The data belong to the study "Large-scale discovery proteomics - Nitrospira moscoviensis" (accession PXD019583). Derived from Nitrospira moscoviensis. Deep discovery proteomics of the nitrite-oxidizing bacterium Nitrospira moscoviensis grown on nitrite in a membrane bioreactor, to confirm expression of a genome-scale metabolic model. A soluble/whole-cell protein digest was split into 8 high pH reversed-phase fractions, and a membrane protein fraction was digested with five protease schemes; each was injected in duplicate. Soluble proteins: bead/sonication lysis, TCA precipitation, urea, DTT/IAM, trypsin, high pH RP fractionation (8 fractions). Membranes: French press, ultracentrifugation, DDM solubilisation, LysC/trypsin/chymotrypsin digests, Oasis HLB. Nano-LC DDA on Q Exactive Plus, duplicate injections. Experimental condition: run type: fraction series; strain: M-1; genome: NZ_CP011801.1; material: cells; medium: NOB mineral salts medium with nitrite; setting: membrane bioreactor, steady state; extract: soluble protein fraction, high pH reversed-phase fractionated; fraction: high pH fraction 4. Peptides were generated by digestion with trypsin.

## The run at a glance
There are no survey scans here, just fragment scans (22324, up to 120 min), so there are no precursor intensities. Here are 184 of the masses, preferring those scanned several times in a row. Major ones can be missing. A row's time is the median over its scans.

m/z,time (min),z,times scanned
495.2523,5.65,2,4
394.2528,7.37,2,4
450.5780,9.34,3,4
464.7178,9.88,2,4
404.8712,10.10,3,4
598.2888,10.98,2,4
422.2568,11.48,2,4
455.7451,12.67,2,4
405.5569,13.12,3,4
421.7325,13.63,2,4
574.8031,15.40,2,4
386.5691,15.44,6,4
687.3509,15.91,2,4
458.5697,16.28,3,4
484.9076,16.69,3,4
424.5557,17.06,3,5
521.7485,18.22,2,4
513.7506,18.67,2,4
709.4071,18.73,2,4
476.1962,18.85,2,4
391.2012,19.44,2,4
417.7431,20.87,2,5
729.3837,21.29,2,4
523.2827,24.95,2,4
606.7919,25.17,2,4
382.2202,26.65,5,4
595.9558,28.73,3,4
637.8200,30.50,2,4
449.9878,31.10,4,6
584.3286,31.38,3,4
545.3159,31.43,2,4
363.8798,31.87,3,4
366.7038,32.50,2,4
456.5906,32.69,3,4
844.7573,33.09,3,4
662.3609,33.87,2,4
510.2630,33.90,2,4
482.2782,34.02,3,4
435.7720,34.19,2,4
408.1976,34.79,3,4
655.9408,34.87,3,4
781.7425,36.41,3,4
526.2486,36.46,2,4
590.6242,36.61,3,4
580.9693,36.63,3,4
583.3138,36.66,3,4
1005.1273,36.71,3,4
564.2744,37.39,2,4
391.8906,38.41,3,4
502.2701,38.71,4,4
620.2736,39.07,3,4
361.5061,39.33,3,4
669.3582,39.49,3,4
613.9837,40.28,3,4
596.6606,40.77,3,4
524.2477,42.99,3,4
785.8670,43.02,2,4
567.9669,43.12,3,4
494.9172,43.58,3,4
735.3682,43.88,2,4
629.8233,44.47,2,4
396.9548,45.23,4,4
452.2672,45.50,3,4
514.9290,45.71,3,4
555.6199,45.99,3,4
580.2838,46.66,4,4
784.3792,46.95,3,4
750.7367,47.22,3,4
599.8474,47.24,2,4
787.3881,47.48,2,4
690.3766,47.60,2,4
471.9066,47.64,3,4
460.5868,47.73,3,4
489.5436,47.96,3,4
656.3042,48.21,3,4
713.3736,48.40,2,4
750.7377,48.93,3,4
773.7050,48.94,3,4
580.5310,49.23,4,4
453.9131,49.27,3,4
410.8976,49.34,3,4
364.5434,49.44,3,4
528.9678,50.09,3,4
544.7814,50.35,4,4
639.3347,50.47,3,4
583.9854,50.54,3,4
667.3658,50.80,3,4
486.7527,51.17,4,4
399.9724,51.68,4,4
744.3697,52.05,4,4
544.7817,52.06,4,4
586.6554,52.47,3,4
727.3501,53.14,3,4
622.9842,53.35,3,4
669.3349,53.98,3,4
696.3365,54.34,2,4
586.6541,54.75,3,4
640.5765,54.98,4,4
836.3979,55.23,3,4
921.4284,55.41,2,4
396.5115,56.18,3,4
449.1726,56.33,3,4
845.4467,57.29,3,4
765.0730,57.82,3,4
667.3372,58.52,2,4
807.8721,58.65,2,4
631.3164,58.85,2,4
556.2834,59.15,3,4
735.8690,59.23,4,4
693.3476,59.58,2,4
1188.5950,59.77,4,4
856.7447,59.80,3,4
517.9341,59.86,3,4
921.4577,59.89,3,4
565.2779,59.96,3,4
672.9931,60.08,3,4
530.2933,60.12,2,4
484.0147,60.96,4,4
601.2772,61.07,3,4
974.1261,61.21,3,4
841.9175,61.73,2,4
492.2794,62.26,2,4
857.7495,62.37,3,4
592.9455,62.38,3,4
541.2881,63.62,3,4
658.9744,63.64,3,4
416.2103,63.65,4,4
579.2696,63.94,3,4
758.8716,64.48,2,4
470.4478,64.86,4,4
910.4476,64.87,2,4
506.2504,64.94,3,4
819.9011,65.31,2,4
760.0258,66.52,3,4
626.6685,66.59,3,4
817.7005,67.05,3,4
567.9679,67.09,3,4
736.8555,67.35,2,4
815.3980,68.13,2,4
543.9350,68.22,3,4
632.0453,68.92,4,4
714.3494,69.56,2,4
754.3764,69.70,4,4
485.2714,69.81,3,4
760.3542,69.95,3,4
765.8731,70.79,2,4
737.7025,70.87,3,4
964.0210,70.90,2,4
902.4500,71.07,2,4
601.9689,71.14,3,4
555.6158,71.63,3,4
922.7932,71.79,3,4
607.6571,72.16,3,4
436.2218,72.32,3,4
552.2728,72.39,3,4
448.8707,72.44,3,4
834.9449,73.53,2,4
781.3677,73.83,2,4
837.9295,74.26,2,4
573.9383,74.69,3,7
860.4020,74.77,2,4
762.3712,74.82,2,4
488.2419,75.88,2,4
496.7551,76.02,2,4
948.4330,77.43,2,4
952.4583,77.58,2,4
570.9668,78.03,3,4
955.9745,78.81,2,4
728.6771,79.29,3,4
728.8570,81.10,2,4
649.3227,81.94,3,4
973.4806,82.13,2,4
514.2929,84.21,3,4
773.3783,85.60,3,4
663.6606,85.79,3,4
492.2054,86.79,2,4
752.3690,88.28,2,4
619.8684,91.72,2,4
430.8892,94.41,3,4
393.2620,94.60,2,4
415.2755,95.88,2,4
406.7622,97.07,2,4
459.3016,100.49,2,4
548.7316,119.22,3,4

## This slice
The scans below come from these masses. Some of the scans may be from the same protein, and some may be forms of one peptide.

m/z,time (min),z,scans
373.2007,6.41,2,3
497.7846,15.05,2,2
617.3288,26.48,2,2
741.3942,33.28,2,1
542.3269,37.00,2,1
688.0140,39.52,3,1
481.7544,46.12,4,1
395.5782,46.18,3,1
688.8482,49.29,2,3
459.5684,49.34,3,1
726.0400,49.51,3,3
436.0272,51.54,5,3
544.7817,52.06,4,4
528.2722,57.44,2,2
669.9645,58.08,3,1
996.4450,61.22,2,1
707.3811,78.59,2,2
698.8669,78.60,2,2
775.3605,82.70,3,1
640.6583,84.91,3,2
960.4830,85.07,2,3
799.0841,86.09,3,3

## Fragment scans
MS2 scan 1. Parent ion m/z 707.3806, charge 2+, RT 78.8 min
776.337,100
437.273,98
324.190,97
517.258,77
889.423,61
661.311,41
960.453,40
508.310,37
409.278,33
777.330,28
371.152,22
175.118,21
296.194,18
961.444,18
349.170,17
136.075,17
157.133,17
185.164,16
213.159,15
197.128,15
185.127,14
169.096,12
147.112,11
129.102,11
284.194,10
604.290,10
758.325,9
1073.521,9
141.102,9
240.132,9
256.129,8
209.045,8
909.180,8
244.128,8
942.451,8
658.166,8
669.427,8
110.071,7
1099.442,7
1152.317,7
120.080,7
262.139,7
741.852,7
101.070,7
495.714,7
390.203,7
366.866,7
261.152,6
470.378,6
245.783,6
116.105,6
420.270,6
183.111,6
Putative IDs:
- QIVLAIDGSPASDK, 99%
Protein: Putative Universal stress protein UspA (NITMOv2_3819, A0A0K2GH77)
Peak annotations: 101.070 a1; 129.102 y1-H2O; 141.102 internal PA-CO; 147.112 y1; 157.133 internal LA-CO; 169.096 internal PA; 185.127 internal LA; 185.164 internal IV-CO; 213.159 internal IV; 244.128 y2-H2O; 256.129 internal SPA; 262.139 y2; 284.194 internal VLA; 324.190 b3-NH3; 349.170 y3; 371.152 internal PASD; 437.273 b4-NH3; 508.310 b5-NH3; 517.258 y5; 604.290 y6; 661.311 y7; 758.325 y8-H2O; 776.337 y8; 889.423 y9; 942.451 y10-H2O; 960.453 y10

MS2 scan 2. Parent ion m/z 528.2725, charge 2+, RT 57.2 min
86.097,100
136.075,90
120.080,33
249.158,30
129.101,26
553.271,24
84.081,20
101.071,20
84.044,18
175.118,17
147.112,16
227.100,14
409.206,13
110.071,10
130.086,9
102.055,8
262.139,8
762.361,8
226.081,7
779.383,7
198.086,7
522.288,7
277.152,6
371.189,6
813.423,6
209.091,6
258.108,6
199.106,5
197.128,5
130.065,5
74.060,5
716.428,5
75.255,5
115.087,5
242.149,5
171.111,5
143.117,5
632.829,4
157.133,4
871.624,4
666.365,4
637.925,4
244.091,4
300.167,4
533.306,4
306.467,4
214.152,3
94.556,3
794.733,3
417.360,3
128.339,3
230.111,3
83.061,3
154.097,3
Putative IDs:
- YLQELFDK, 99%
Protein: Methionine--tRNA ligase (metG, A0A0K2GGT8)
Peak annotations: 84.044 imm E-H2O; 84.081 imm K-NH3; 86.097 imm L/I; 101.071 imm Q; 102.055 imm E; 120.080 imm F; 129.101 y1-H2O; 130.086 y1-NH3; 136.075 imm Y; 147.112 y1; 214.152 internal LQ-CO; 230.111 internal QE-CO; 242.149 internal LQ; 249.158 a2; 258.108 internal QE; 262.139 y2; 277.152 b2; 371.189 internal LQE; 409.206 y3; 522.288 y4; 762.361 y6-NH3; 779.383 y6

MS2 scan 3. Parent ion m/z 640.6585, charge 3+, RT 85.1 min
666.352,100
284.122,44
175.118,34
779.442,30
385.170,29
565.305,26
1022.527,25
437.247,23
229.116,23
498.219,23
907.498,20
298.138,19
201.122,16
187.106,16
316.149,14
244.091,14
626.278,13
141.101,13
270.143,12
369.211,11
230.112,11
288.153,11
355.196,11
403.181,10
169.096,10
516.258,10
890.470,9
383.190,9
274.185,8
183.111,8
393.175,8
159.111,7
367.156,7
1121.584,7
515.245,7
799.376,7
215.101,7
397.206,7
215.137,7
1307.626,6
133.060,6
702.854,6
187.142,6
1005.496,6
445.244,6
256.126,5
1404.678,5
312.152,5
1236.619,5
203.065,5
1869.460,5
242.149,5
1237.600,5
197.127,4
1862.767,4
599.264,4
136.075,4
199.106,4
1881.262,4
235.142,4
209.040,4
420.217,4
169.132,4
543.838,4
Putative IDs:
- IDSVTPADVDQITQYVR, 99%
Protein: Putative Cytochrome c (NITMOv2_1146, A0A0K2GAE6)
Peak annotations: 136.075 imm Y; 141.101 internal PA-CO; 159.111 internal SV-CO; 169.096 internal PA; 175.118 y1; 187.106 internal SV; 187.142 internal IT-CO; 197.127 internal IT-H2O; 199.106 internal TP; 201.122 a2; 203.065 internal DS; 215.101 internal DV; 215.137 internal IT; 229.116 b2; 230.112 internal TQ; 242.149 internal QI; 244.091 internal DQ; 270.143 internal TPA; 274.185 y2; 284.122 internal PAD; 288.153 a3; 298.138 b3-H2O; 316.149 b3; 369.211 internal VTPA; 383.190 internal PADV; 385.170 internal TPAD; 393.175 internal TQY; 397.206 b4-H2O; 403.181 internal DSVT; 420.217 y3-NH3; 437.247 y3; 445.244 y7-H2O++; 498.219 internal PADVD; 516.258 b5; 565.305 y4; 666.352 y5; 702.854 y12++; 779.442 y6; 799.376 b8; 890.470 y7-NH3; 907.498 y7; 1005.496 y8-NH3; 1022.527 y8; 1121.584 y9; 1236.619 y10

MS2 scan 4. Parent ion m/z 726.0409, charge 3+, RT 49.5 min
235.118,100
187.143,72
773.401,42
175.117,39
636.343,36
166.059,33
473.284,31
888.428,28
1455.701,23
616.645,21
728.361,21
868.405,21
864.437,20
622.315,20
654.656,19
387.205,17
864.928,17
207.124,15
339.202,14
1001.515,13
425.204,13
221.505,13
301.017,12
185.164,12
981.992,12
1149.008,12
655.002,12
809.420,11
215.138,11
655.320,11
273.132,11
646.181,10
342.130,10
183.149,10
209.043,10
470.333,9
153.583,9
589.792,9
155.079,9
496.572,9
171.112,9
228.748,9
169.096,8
Putative IDs:
- TIPHSGKPDELIDHYGIGAR, 99%
Protein: Transketolase (Tktl, A0A0K2GG43)
Peak annotations: 171.112 internal GI; 175.117 y1; 187.143 a2; 207.124 internal PH-CO; 215.138 b2; 235.118 internal PH; 342.130 internal PDE; 387.205 y7++; 473.284 y5; 622.315 y11++; 636.343 y6; 728.361 y13++; 773.401 y7; 864.437 y16++; 888.428 y8; 1001.515 y9; 1455.701 y13

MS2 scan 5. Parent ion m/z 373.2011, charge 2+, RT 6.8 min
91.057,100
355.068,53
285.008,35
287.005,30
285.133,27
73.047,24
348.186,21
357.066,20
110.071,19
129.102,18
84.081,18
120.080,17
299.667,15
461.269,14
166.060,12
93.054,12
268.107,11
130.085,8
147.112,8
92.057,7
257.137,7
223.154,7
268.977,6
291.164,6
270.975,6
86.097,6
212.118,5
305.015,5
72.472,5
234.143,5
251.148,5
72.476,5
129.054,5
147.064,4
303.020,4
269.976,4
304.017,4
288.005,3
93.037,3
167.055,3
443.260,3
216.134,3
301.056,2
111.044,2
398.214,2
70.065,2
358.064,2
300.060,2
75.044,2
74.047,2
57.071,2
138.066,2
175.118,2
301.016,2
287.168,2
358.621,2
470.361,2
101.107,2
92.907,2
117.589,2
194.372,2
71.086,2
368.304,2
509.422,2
Putative IDs:
- FHIGGSK, 99%
Protein: Transketolase (Tktl, A0A0K2GG43)
Peak annotations: 84.081 imm K-NH3; 86.097 imm L/I; 101.107 imm K; 110.071 imm H; 120.080 imm F; 129.102 y1-H2O; 130.085 y1-NH3; 147.112 y1; 216.134 y2-H2O; 234.143 y2; 257.137 a2; 285.133 b2; 291.164 y3; 299.667 y6++; 348.186 y4; 398.214 b3; 443.260 y5-H2O; 461.269 y5

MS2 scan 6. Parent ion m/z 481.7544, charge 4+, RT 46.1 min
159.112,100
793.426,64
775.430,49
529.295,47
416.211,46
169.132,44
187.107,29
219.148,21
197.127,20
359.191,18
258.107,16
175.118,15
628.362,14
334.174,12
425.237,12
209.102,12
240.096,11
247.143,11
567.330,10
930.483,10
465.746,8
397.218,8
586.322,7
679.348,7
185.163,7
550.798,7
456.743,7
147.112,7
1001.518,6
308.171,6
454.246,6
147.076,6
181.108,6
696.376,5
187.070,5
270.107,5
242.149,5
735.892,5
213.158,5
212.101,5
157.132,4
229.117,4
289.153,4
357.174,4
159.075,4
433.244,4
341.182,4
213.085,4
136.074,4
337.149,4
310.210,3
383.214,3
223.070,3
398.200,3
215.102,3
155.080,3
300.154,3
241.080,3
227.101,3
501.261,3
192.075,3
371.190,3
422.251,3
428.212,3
Putative IDs:
- EQPVLDAAVAHPELAAHR, 99%
Protein: Uncharacterized protein (NITMOv2_4428, A0A0K2GIL4)
Peak annotations: 175.118 y1; 240.096 b2-H2O; 241.080 b2-NH3; 242.149 internal AAV; 258.107 b2; 300.154 internal LDA; 308.171 internal VAH; 310.210 internal PVL; 337.149 b3-H2O; 357.174 internal DAAV; 371.190 internal LDAA; 383.214 y3; 397.218 y7++; 425.237 internal PVLD; 454.246 y4; 456.743 y8-H2O++; 465.746 y8++; 501.261 y9++; 550.798 y10++; 567.330 y5; 586.322 y11++; 679.348 b13++; 696.376 y6; 735.892 b14++; 775.430 y7-H2O; 793.426 y7; 930.483 y8; 1001.518 y9
Probable co-eluting peptide: SVFVIGPDK (2+, m/z 481.27): 147.112 y1; 187.107 b2; 334.174 b3; 359.191 y3; 416.211 y4; 433.244 b4; 529.295 y5; 628.362 y6

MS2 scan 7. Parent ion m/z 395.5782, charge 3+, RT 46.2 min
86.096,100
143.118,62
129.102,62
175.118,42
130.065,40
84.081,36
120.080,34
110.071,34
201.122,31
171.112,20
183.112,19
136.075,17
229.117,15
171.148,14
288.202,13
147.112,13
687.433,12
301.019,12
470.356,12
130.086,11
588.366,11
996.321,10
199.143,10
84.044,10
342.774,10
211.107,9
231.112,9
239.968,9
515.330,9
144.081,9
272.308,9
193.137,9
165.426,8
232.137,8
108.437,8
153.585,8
Putative IDs: none found

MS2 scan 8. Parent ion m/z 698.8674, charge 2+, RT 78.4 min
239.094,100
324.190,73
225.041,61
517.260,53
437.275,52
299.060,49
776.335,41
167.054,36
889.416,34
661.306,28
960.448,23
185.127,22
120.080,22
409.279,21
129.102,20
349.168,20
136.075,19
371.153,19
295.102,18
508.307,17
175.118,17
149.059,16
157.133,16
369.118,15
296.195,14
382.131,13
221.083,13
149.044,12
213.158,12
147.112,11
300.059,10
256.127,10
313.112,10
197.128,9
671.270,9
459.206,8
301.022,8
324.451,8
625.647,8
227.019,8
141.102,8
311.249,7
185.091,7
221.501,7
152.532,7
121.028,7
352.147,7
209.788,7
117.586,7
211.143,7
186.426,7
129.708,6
Against scan 1, the neutral mass is about 17.03 Da lighter. Shared peaks include that scan's y1, y3, y5, y7, y8, y9 and y10.
Putative IDs:
- [-17.0265]-QIVLAIDGSPASDK, 99%
Protein: Putative Universal stress protein UspA (NITMOv2_3819, A0A0K2GH77)
Peak annotations: 129.102 y1-H2O; 147.112 y1; 197.128 a2; 256.127 internal SPA; 296.195 a3; 324.190 b3; 349.168 y3; 371.153 internal PASD; 409.279 a4; 437.275 b4; 508.307 b5; 517.260 y5; 661.306 y7; 776.335 y8; 889.416 y9; 960.448 y10

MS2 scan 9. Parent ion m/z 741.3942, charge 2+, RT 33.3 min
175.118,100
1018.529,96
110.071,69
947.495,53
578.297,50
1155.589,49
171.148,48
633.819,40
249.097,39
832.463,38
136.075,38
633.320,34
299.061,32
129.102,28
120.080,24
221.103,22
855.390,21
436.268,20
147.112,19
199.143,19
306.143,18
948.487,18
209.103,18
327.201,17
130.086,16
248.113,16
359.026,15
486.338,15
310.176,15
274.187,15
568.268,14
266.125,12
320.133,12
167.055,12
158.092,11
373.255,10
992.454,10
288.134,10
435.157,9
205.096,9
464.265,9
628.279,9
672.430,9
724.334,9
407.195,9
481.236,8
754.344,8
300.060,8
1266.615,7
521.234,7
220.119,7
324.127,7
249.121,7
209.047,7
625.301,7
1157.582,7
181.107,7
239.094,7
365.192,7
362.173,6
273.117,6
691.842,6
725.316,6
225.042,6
Putative IDs:
- VVQHADC[+57.0215]SVLVVR, 99%
Protein: Putative Universal stress protein UspA (NITMOv2_3819, A0A0K2GH77)
Peak annotations: 110.071 imm H; 158.092 y1-NH3; 171.148 a2; 175.118 y1; 181.107 internal HA-CO; 199.143 b2; 209.103 internal HA; 266.125 internal QH; 274.187 y2; 310.176 b3-NH3; 324.127 internal HAD; 327.201 b3; 365.192 internal VQH; 373.255 y3; 436.268 a4; 464.265 b4; 486.338 y4; 578.297 y10++; 633.320 y11-H2O++; 633.819 y11-NH3++; 832.463 y7; 947.495 y8; 1018.529 y9; 1155.589 y10; 1266.615 y11-NH3

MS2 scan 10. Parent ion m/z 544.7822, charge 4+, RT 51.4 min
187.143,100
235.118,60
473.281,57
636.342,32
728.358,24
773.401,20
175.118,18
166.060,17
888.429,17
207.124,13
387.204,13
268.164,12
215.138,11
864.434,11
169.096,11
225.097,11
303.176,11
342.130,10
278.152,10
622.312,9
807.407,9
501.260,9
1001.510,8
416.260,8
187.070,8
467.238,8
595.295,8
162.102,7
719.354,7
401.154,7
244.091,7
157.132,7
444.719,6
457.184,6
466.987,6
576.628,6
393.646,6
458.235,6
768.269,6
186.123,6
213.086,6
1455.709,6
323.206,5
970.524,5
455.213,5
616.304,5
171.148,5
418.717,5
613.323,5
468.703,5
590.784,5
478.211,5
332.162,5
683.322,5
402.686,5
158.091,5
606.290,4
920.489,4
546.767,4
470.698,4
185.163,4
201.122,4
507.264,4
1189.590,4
Same neutral mass as scan 4, in a different charge state, but 2 min later. Recurring here: scan 4's y6, y7, y7++, y8, y9, y13, y13++ and y16++.
Putative IDs:
- TIPHSGKPDELIDHYGIGAR, 99%
Protein: Transketolase (Tktl, A0A0K2GG43)
Peak annotations: 158.091 y1-NH3; 175.118 y1; 186.123 internal GK; 187.143 a2; 207.124 internal PH-CO; 213.086 internal PD; 215.138 b2; 225.097 internal HS; 235.118 internal PH; 303.176 y3; 342.130 internal PDE; 387.204 y7++; 416.260 y4; 444.719 y8++; 455.213 internal PDEL; 458.235 b9-H2O++; 466.987 y17++++; 467.238 b9++; 473.281 y5; 501.260 y9++; 507.264 internal PHSGK; 576.628 y16+++; 613.323 y11-H2O++; 622.312 y17+++; 636.342 y6; 683.322 internal PDELID; 719.354 y13-H2O++; 728.358 y13++; 773.401 y7; 864.434 y16++; 888.429 y8; 1001.510 y9; 1455.709 y13

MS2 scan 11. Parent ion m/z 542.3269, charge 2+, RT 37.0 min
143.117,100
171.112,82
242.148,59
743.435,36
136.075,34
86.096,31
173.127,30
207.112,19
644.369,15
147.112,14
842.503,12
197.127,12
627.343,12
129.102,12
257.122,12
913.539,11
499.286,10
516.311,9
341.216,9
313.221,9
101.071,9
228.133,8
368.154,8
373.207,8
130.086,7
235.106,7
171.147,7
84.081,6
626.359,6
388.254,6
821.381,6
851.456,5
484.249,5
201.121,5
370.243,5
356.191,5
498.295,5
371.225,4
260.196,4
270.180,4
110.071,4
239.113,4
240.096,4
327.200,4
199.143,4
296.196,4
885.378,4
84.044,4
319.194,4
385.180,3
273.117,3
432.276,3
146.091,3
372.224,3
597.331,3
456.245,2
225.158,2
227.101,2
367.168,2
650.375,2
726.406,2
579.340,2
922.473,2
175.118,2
Putative IDs:
- GLAVVQQQLK, 99%
Protein: Uncharacterized protein (NITMOv2_0486, A0A0K2G8L4)
Peak annotations: 84.044 imm Q-NH3; 84.081 imm K-NH3; 86.096 imm L/I; 101.071 imm Q; 129.102 y1-H2O; 130.086 y1-NH3; 143.117 a2; 147.112 y1; 171.112 b2; 171.147 internal VV-CO; 199.143 internal VV; 228.133 internal VQ; 242.148 b3; 257.122 internal QQ; 260.196 y2; 270.180 internal AVV; 313.221 a4; 327.200 internal VVQ; 341.216 b4; 356.191 internal VQQ; 370.243 y3-H2O; 371.225 y3-NH3; 372.224 y6++; 385.180 internal QQQ; 388.254 y3; 484.249 internal VQQQ; 499.286 y4-NH3; 516.311 y4; 627.343 y5-NH3; 644.369 y5; 726.406 y6-NH3; 743.435 y6; 842.503 y7; 913.539 y8

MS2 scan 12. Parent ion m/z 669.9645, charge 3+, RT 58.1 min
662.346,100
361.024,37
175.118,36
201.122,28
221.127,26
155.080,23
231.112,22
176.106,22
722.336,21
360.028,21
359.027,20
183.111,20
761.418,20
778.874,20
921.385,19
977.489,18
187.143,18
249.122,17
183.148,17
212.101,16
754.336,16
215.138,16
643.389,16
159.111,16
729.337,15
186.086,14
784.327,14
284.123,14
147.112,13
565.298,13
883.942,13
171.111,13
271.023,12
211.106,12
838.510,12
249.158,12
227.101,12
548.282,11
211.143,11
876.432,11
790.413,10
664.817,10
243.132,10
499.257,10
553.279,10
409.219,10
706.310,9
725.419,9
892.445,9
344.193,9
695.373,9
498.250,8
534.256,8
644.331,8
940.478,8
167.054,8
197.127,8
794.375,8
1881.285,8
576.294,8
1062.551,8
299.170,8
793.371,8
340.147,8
Putative IDs:
- LGQSDPTM[+15.9949]LQHDMEAYR, 90%
Protein: Transketolase (Tktl, A0A0K2GG43)
Peak annotations: 171.111 b2; 175.118 y1; 299.170 b3; 409.219 y3; 722.336 y12-CH4SO++; 754.336 y12++; 784.327 y6; 921.385 y7

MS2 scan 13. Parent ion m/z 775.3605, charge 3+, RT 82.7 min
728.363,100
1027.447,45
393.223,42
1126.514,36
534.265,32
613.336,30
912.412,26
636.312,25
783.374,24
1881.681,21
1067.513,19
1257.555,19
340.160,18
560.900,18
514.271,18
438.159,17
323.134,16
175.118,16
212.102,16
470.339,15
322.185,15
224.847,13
Putative IDs:
- SRGNVVDPNQMVDEFGADAFR, 99%
Protein: Methionine--tRNA ligase (metG, A0A0K2GGT8)
Peak annotations: 175.118 y1; 212.102 internal PN; 322.185 y2; 340.160 internal PNQ; 393.223 y3; 514.271 b5; 534.265 b10++; 613.336 b6; 636.312 y6; 728.363 b7; 783.374 y7; 912.412 y8; 1027.447 y9; 1067.513 b10; 1126.514 y10; 1257.555 y11

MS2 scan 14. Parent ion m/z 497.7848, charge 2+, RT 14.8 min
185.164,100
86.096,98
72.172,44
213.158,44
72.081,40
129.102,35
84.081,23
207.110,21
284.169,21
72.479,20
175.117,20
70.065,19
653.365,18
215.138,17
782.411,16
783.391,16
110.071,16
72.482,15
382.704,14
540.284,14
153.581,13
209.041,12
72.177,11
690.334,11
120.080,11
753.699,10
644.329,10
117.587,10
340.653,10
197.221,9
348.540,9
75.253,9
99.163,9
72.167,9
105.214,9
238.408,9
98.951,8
Putative IDs:
- LVELAANHK, 99%
Protein: Transketolase (Tktl, A0A0K2GG43)
Peak annotations: 72.081 imm V; 84.081 imm K-NH3; 86.096 imm L/I; 110.071 imm H; 129.102 y1-H2O; 185.164 a2; 213.158 b2; 284.169 y2; 382.704 y7-H2O++; 540.284 y5; 653.365 y6; 782.411 y7

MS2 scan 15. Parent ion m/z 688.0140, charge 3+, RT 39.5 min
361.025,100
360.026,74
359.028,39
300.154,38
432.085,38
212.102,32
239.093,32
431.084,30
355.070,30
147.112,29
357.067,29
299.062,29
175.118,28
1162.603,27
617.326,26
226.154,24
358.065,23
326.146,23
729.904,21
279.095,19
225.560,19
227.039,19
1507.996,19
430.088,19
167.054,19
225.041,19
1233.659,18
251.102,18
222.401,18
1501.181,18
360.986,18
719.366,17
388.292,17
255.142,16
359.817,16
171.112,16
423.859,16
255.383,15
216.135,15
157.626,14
Putative IDs:
- YDPNNPKAPNSDRFVLSK, 90%
Protein: Transketolase (Tktl, A0A0K2GG43)
Peak annotations: 147.112 y1; 216.135 y2-H2O; 251.102 a2; 279.095 b2; 617.326 y11++; 729.904 y13++; 1162.603 y10; 1233.659 y11

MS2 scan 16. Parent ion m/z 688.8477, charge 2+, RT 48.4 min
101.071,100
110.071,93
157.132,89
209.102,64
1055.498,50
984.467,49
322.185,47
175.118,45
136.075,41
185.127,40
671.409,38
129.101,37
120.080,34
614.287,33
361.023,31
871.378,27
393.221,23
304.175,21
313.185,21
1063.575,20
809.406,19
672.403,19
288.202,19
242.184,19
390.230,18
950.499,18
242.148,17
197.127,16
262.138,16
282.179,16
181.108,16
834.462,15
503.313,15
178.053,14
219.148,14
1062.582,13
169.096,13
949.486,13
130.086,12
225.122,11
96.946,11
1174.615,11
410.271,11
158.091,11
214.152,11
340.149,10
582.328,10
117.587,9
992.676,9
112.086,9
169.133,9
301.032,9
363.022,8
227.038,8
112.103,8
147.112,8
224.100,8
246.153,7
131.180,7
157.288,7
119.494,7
Putative IDs:
- LAHALAADYFER, 99%
Protein: Uncharacterized protein (NITMOv2_4428, A0A0K2GIL4)
Peak annotations: 110.071 imm H; 112.086 imm R-NH3; 120.080 imm F; 136.075 imm Y; 157.132 a2; 158.091 y1-NH3; 175.118 y1; 181.108 internal AH-CO; 185.127 b2; 209.102 internal AH; 304.175 b3-H2O; 322.185 b3; 393.221 b4; 614.287 y4; 871.378 y7; 984.467 y8; 1055.498 y9
Probable co-eluting peptide: ALQIDYPALKDK (2+, m/z 687.88): 147.112 y1; 262.138 y2; 313.185 b3; 390.230 y3; 503.313 y4; 834.462 y7; 949.486 y8

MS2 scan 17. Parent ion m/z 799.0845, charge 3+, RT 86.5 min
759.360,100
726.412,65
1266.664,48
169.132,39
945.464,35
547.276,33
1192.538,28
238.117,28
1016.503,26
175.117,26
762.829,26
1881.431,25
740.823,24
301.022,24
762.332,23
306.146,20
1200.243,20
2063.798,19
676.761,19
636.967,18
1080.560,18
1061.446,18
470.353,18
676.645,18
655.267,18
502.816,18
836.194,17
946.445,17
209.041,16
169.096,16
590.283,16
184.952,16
Putative IDs:
- DRVELLPASVEGLASVPDGTVDR, 90%
Protein: Uncharacterized protein (NITMOv2_4428, A0A0K2GIL4)
Peak annotations: 175.117 y1; 547.276 y5; 726.412 b6; 759.360 y7; 945.464 y9; 1016.503 y10; 1266.664 b12

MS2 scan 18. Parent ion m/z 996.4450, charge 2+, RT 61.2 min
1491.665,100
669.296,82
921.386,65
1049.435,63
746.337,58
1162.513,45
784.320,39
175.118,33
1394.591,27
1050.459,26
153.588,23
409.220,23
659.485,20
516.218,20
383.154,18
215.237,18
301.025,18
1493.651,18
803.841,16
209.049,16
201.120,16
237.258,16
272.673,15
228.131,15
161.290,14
Against scan 12, this peptide measures about 16.00 Da lighter. Recurring here: that scan's y1, y3, y6 and y7. Shifted by that mass, divided by the ion's charge: that scan's y12++ to 746.337.
Putative IDs:
- LGQSDPTMLQHDMEAYR, 99%
Protein: Transketolase (Tktl, A0A0K2GG43)
Peak annotations: 175.118 y1; 409.220 y3; 516.218 y8-H2O++; 669.296 y5; 746.337 y12++; 784.320 y6; 803.841 y13++; 921.386 y7; 1049.435 y8; 1162.513 y9; 1394.591 y11; 1491.665 y12

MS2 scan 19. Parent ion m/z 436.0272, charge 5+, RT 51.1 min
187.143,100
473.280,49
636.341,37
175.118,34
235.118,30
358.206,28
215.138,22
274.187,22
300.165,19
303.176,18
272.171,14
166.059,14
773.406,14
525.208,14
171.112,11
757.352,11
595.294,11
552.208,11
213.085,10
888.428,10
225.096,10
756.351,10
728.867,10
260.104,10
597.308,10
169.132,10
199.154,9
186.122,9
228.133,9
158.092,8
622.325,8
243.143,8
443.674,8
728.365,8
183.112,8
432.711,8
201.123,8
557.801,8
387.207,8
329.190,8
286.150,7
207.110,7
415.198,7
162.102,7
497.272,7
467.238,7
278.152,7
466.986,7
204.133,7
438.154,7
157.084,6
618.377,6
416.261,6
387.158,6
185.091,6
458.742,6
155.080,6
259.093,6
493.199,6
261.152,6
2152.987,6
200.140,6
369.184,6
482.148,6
Same neutral mass as scan 10, at another charge and at about the same time. The peaks in common include that scan's y3, y4, y5, y6, y7, y7++, y8 and y13++.
Putative IDs:
- TIPHSGKPDELIDHYGIGAR, 99%
Protein: Transketolase (Tktl, A0A0K2GG43)
Peak annotations: 158.092 y1-NH3; 171.112 internal GI; 175.118 y1; 185.091 internal PD-CO; 186.122 internal GK; 187.143 a2; 213.085 internal PD; 215.138 b2; 225.096 internal HS; 228.133 internal GIG; 235.118 internal PH; 286.150 y3-NH3; 303.176 y3; 387.207 y7++; 416.261 y4; 467.238 b9++; 473.280 y5; 557.801 y10++; 622.325 y11++; 636.341 y6; 728.365 y13++; 728.867 y13++ 13C; 773.406 y7; 888.428 y8

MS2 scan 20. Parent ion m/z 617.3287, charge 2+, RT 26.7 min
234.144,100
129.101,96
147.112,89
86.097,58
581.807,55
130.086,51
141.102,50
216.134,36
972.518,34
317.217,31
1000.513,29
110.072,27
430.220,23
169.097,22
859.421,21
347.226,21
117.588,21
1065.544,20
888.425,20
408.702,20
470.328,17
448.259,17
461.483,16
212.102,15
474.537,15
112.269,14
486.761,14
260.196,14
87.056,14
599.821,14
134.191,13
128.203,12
Putative IDs:
- APNSDRFVLSK, 99%
Protein: Transketolase (Tktl, A0A0K2GG43)
Peak annotations: 86.097 imm L/I; 87.056 imm N; 129.101 y1-H2O; 130.086 y1-NH3; 141.102 a2; 147.112 y1; 169.097 b2; 212.102 internal PN; 216.134 y2-H2O; 234.144 y2; 347.226 y3; 581.807 y10++; 972.518 a9; 1000.513 b9

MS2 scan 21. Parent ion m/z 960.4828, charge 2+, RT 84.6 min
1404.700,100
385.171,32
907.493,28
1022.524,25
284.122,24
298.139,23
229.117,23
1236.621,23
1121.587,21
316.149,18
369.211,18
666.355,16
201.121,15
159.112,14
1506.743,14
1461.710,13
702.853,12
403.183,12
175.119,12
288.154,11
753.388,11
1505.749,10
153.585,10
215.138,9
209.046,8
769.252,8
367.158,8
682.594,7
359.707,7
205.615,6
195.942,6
Same neutral mass as scan 3, at another charge and at about the same time. Recurring here: scan 3's b3, y1, y5, y7, y8, y9, y10 and y12++.
Putative IDs:
- IDSVTPADVDQITQYVR, 99%
Protein: Putative Cytochrome c (NITMOv2_1146, A0A0K2GAE6)
Peak annotations: 175.119 y1; 201.121 a2; 215.138 internal IT; 229.117 b2; 284.122 internal PAD; 288.154 a3; 298.139 b3-H2O; 316.149 b3; 369.211 internal VTPA; 385.171 internal TPAD; 666.355 y5; 702.853 y12++; 753.388 y13++; 907.493 y7; 1022.524 y8; 1121.587 y9; 1236.621 y10; 1404.700 y12; 1505.749 y13; 1506.743 y13 13C

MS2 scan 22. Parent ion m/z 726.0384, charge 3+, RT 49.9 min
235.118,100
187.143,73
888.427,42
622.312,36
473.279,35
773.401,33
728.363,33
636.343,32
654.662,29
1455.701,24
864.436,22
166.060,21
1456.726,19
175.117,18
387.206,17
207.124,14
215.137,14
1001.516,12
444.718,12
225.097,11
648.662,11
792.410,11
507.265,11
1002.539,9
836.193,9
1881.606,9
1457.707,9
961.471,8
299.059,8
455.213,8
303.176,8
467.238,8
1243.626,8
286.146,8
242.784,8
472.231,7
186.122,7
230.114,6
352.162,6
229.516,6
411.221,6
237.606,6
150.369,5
Same neutral mass as scan 19, at another charge. The peaks in common include that scan's y3, y5, y6, y7, y7++, y8, y11++ and y13++.
Putative IDs:
- TIPHSGKPDELIDHYGIGAR, 99%
Protein: Transketolase (Tktl, A0A0K2GG43)
Peak annotations: 175.117 y1; 186.122 internal GK; 187.143 a2; 207.124 internal PH-CO; 215.137 b2; 225.097 internal HS; 235.118 internal PH; 286.146 y3-NH3; 303.176 y3; 387.206 y7++; 444.718 y8++; 455.213 internal PDEL; 467.238 b9++; 473.279 y5; 507.265 internal PHSGK; 622.312 y11++; 636.343 y6; 654.662 y18+++; 728.363 y13++; 773.401 y7; 792.410 y14++; 864.436 y16++; 888.427 y8; 1001.516 y9; 1243.626 y11; 1455.701 y13

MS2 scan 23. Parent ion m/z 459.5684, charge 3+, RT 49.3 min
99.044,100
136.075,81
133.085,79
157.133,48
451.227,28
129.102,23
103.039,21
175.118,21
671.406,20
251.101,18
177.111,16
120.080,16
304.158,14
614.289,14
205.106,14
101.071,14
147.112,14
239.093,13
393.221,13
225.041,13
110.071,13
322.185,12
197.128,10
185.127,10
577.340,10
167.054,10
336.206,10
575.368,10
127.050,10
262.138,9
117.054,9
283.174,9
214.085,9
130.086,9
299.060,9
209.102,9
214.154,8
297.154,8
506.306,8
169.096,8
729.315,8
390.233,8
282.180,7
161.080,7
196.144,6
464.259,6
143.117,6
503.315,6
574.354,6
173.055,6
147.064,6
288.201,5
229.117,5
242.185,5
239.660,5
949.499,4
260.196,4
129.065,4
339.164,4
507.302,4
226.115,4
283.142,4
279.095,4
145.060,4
The same neutral mass as scan 16, in a different charge state. The peaks in common include that scan's b2, b3, b4, y1 and y4.
Putative IDs:
- LAHALAADYFER, 99%
Protein: Uncharacterized protein (NITMOv2_4428, A0A0K2GIL4)
Peak annotations: 110.071 imm H; 120.080 imm F; 136.075 imm Y; 157.133 a2; 175.118 y1; 185.127 b2; 226.115 y3++; 304.158 y2; 322.185 b3; 393.221 b4; 451.227 y3; 506.306 b5; 577.340 b6; 614.289 y4; 729.315 y5
Probable co-eluting peptide: ALQIDYPALKDK (3+, m/z 458.92): 147.112 y1; 262.138 y2; 390.233 y3; 503.315 y4; 574.354 y5; 671.406 y6; 949.499 y8

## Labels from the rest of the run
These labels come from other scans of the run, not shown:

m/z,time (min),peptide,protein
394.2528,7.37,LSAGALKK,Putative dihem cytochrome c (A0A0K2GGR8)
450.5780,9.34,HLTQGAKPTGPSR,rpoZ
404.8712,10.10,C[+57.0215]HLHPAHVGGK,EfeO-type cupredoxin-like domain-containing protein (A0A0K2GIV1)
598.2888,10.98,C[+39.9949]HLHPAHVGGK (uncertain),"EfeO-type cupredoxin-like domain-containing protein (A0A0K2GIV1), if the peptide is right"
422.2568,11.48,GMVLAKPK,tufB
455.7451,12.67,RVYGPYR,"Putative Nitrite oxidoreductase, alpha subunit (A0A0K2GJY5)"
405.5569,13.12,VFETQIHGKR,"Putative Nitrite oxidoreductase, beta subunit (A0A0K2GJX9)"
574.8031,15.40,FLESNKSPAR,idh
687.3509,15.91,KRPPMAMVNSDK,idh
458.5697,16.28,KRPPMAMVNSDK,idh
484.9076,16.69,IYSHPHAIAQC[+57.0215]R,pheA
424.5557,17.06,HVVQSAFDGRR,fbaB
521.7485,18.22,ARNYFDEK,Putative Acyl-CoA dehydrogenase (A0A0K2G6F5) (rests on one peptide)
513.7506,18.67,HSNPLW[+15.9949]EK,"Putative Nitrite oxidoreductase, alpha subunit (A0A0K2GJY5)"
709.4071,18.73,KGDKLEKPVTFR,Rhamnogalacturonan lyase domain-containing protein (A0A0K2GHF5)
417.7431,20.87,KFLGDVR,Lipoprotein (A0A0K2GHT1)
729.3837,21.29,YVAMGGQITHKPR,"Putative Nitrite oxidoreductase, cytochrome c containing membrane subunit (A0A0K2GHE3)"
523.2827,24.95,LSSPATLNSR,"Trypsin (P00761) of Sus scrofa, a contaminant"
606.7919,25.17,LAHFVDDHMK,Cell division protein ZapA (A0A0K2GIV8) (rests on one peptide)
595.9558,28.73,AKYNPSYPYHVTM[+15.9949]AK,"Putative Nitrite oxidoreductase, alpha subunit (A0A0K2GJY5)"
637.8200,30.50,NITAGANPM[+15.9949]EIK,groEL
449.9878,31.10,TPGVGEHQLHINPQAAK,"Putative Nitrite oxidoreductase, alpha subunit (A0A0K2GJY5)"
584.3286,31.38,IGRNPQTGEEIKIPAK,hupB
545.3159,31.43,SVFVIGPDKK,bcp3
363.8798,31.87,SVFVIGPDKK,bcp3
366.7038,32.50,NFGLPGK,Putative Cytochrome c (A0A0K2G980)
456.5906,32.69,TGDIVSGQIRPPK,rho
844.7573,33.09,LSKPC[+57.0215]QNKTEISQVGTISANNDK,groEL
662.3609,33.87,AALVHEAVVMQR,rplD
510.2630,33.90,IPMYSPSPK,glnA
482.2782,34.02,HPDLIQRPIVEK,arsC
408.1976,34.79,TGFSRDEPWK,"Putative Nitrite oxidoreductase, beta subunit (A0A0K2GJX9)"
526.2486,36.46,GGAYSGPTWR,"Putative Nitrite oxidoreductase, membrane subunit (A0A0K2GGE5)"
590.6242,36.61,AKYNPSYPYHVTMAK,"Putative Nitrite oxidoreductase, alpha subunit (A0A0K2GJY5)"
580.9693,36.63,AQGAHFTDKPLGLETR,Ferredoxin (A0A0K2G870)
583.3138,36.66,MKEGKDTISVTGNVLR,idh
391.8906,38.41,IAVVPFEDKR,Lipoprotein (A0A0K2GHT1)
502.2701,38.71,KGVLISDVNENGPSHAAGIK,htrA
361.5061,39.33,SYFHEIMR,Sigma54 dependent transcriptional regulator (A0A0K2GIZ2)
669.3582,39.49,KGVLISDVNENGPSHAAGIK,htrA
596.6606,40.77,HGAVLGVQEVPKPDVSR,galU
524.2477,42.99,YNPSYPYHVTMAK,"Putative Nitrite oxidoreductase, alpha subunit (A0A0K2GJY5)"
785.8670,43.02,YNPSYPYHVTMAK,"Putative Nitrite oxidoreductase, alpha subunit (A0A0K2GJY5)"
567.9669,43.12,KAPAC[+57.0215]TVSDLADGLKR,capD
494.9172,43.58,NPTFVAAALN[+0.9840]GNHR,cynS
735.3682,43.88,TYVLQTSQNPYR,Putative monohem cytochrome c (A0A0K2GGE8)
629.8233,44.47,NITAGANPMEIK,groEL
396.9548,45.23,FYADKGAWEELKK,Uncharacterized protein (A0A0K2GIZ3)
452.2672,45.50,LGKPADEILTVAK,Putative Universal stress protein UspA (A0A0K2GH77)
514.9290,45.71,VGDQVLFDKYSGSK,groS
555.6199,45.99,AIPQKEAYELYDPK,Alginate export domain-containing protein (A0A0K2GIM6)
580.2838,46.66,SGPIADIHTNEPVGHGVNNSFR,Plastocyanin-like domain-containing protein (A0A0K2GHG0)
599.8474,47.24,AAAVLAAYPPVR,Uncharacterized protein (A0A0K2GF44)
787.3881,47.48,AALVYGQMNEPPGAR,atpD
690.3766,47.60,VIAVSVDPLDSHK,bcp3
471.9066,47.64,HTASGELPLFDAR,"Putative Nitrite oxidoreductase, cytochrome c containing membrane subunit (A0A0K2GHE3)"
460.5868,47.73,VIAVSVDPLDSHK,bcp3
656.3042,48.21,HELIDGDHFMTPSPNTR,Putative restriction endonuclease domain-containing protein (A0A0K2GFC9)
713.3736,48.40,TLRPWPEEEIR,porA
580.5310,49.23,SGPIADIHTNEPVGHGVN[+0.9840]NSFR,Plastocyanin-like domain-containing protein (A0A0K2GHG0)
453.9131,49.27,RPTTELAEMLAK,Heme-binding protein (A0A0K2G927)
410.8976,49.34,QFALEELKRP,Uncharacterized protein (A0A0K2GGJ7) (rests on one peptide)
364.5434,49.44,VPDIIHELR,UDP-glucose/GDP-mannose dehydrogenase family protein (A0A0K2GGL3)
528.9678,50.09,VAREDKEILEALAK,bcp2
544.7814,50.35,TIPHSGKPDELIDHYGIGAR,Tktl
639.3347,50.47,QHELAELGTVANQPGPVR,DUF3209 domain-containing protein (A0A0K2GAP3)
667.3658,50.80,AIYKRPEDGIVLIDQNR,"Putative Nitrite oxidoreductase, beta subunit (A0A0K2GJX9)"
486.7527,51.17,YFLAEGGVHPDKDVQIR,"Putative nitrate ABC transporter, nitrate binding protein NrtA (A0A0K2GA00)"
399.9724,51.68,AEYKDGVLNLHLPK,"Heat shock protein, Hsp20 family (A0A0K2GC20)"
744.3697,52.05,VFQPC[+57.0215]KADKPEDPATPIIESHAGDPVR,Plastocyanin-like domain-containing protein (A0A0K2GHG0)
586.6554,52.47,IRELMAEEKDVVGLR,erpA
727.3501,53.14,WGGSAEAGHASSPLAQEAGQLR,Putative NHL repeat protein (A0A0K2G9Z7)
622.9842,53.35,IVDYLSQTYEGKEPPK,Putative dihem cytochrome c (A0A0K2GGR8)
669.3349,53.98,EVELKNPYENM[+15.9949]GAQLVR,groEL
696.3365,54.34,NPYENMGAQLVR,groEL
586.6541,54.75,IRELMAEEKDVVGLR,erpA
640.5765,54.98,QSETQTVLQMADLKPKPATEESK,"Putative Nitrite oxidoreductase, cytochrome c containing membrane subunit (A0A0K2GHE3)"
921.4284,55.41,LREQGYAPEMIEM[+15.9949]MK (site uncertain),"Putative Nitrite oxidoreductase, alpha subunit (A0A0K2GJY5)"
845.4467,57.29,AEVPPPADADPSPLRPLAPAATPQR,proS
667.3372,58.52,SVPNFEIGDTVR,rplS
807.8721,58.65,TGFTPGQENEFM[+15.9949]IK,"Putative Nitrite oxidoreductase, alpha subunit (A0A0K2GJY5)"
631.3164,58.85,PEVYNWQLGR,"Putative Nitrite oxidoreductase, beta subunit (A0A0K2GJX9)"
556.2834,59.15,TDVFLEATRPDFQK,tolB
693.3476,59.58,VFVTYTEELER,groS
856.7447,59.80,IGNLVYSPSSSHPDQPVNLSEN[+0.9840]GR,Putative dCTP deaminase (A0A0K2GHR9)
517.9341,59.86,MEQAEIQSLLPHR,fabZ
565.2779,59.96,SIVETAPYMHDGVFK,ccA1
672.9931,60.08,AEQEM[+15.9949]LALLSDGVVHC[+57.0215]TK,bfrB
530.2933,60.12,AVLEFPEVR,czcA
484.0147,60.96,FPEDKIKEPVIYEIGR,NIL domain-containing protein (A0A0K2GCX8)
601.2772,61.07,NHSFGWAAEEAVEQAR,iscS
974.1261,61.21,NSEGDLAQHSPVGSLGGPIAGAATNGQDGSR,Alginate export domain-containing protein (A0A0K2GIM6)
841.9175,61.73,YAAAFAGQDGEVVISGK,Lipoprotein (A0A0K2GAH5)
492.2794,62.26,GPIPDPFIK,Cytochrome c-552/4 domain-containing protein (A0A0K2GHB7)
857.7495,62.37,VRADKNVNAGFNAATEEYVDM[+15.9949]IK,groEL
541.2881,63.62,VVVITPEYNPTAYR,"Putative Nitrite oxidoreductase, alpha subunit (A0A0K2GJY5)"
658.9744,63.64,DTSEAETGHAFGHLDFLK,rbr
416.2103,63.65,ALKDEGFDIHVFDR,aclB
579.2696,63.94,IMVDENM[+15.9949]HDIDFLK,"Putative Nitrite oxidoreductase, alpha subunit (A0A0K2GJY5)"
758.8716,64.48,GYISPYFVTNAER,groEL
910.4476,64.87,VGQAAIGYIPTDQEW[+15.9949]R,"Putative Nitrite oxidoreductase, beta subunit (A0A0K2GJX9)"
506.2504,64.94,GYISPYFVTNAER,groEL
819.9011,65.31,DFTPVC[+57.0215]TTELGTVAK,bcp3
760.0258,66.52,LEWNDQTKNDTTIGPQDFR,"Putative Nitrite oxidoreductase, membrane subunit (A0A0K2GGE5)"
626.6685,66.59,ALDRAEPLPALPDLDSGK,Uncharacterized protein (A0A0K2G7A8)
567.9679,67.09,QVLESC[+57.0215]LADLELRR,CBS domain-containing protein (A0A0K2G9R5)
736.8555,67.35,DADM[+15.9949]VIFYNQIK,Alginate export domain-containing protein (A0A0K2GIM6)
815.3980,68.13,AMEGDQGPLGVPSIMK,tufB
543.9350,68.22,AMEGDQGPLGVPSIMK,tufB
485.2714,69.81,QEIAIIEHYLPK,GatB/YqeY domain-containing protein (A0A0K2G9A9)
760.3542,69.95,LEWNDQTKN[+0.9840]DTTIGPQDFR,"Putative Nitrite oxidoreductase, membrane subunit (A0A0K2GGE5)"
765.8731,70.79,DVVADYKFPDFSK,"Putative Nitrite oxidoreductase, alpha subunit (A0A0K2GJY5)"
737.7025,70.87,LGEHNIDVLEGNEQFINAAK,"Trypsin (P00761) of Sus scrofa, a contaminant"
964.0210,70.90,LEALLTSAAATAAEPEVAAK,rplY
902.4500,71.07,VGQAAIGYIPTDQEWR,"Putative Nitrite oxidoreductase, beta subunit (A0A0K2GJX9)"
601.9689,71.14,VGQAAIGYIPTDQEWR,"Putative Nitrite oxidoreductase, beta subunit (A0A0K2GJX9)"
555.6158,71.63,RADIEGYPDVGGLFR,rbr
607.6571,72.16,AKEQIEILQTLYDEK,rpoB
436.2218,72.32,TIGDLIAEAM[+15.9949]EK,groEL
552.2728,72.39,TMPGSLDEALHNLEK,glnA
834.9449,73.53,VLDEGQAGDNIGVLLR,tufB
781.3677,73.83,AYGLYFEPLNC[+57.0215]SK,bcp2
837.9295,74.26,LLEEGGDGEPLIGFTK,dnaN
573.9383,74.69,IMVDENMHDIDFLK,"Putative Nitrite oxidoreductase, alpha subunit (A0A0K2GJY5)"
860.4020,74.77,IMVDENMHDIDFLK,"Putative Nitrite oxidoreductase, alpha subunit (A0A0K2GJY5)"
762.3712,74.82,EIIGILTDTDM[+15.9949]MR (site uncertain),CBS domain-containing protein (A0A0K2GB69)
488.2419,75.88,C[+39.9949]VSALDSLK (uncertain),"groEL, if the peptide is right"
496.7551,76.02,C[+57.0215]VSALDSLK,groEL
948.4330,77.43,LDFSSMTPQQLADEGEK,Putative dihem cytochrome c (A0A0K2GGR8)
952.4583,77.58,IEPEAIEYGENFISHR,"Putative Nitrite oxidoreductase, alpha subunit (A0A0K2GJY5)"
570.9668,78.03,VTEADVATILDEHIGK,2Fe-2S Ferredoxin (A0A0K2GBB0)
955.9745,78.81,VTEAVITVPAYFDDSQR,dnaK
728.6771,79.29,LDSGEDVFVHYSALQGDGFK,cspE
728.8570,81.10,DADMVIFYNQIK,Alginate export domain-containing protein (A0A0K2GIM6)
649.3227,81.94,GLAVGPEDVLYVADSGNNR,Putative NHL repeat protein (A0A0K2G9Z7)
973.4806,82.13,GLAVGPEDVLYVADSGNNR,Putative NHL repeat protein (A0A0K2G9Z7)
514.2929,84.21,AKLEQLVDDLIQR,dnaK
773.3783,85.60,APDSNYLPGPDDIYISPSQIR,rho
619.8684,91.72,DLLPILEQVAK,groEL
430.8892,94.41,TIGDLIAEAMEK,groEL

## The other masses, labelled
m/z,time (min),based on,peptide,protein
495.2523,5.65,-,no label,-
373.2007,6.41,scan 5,FHIGGSK,Tktl
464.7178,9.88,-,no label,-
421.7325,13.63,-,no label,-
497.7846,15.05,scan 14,LVELAANHK,Tktl
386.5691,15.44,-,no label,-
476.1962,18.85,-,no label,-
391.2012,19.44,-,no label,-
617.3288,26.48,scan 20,APNSDRFVLSK,Tktl
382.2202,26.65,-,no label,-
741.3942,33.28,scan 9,VVQHADC[+57.0215]SVLVVR,Putative Universal stress protein UspA (A0A0K2GH77)
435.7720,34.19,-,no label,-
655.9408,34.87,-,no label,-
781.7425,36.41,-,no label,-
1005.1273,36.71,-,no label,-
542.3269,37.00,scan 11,GLAVVQQQLK,Uncharacterized protein (A0A0K2G8L4)
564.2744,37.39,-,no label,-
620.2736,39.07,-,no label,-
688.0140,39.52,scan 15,YDPNNPKAPNSDRFVLSK,Tktl
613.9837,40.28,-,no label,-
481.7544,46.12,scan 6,EQPVLDAAVAHPELAAHR,Uncharacterized protein (A0A0K2GIL4)
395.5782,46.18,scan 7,no label,-
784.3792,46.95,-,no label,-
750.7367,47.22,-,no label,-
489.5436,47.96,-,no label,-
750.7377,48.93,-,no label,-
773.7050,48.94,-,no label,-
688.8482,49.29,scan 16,LAHALAADYFER,Uncharacterized protein (A0A0K2GIL4)
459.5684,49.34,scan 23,LAHALAADYFER,Uncharacterized protein (A0A0K2GIL4)
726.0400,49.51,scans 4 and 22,TIPHSGKPDELIDHYGIGAR,Tktl
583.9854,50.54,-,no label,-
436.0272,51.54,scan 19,TIPHSGKPDELIDHYGIGAR,Tktl
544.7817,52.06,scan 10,TIPHSGKPDELIDHYGIGAR,Tktl
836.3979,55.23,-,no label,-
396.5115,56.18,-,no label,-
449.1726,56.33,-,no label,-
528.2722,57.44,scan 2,YLQELFDK,metG
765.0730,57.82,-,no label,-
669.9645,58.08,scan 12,LGQSDPTM[+15.9949]LQHDMEAYR,Tktl
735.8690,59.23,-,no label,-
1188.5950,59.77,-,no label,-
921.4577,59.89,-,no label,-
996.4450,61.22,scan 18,LGQSDPTMLQHDMEAYR,Tktl
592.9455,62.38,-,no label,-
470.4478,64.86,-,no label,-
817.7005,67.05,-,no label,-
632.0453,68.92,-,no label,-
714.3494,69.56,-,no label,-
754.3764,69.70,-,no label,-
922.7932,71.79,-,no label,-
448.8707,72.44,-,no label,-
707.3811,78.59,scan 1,QIVLAIDGSPASDK,Putative Universal stress protein UspA (A0A0K2GH77)
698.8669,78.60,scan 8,[-17.0265]-QIVLAIDGSPASDK,Putative Universal stress protein UspA (A0A0K2GH77)
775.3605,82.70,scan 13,SRGNVVDPNQMVDEFGADAFR,metG
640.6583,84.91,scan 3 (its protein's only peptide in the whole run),IDSVTPADVDQITQYVR,Putative Cytochrome c (A0A0K2GAE6) (rests on one peptide)
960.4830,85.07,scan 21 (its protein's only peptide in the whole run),IDSVTPADVDQITQYVR,Putative Cytochrome c (A0A0K2GAE6) (rests on one peptide)
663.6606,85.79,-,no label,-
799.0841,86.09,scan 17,DRVELLPASVEGLASVPDGTVDR,Uncharacterized protein (A0A0K2GIL4)
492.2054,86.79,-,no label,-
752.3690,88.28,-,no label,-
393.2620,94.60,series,"likely a PEG-type polymer or detergent, one of a series with steps of C2H4O",-
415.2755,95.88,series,"likely a PEG-type polymer or detergent, one of a series with steps of C2H4O",-
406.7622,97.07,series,"likely a PEG-type polymer or detergent, one of a series with steps of C2H4O",-
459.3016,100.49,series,"likely a PEG-type polymer or detergent, one of a series with steps of C2H4O",-
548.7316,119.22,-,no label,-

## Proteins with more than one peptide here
- Scans 1, 8 and 9: 2 peptides of Putative Universal stress protein UspA (NITMOv2_3819, A0A0K2GH77). These scans cover residues 154-167 and 273-285 of its 285 residues.
- Scans 2 and 13: 2 peptides of Methionine--tRNA ligase (metG, A0A0K2GGT8). These scans cover residues 109-116 and 304-324 of its 662 residues.
- Scans 4, 5, 10, 12, 14, 15, 18, 19, 20 and 22: 6 peptides of Transketolase (Tktl, A0A0K2GG43). These scans cover residues 57-74, 186-202, 458-466, 488-494 and 591-610 of its 621 residues.
- Scans 6, 16, 17 and 23: 3 peptides of Uncharacterized protein (NITMOv2_4428, A0A0K2GIL4). These scans cover residues 51-62 and 133-173 of its 486 residues.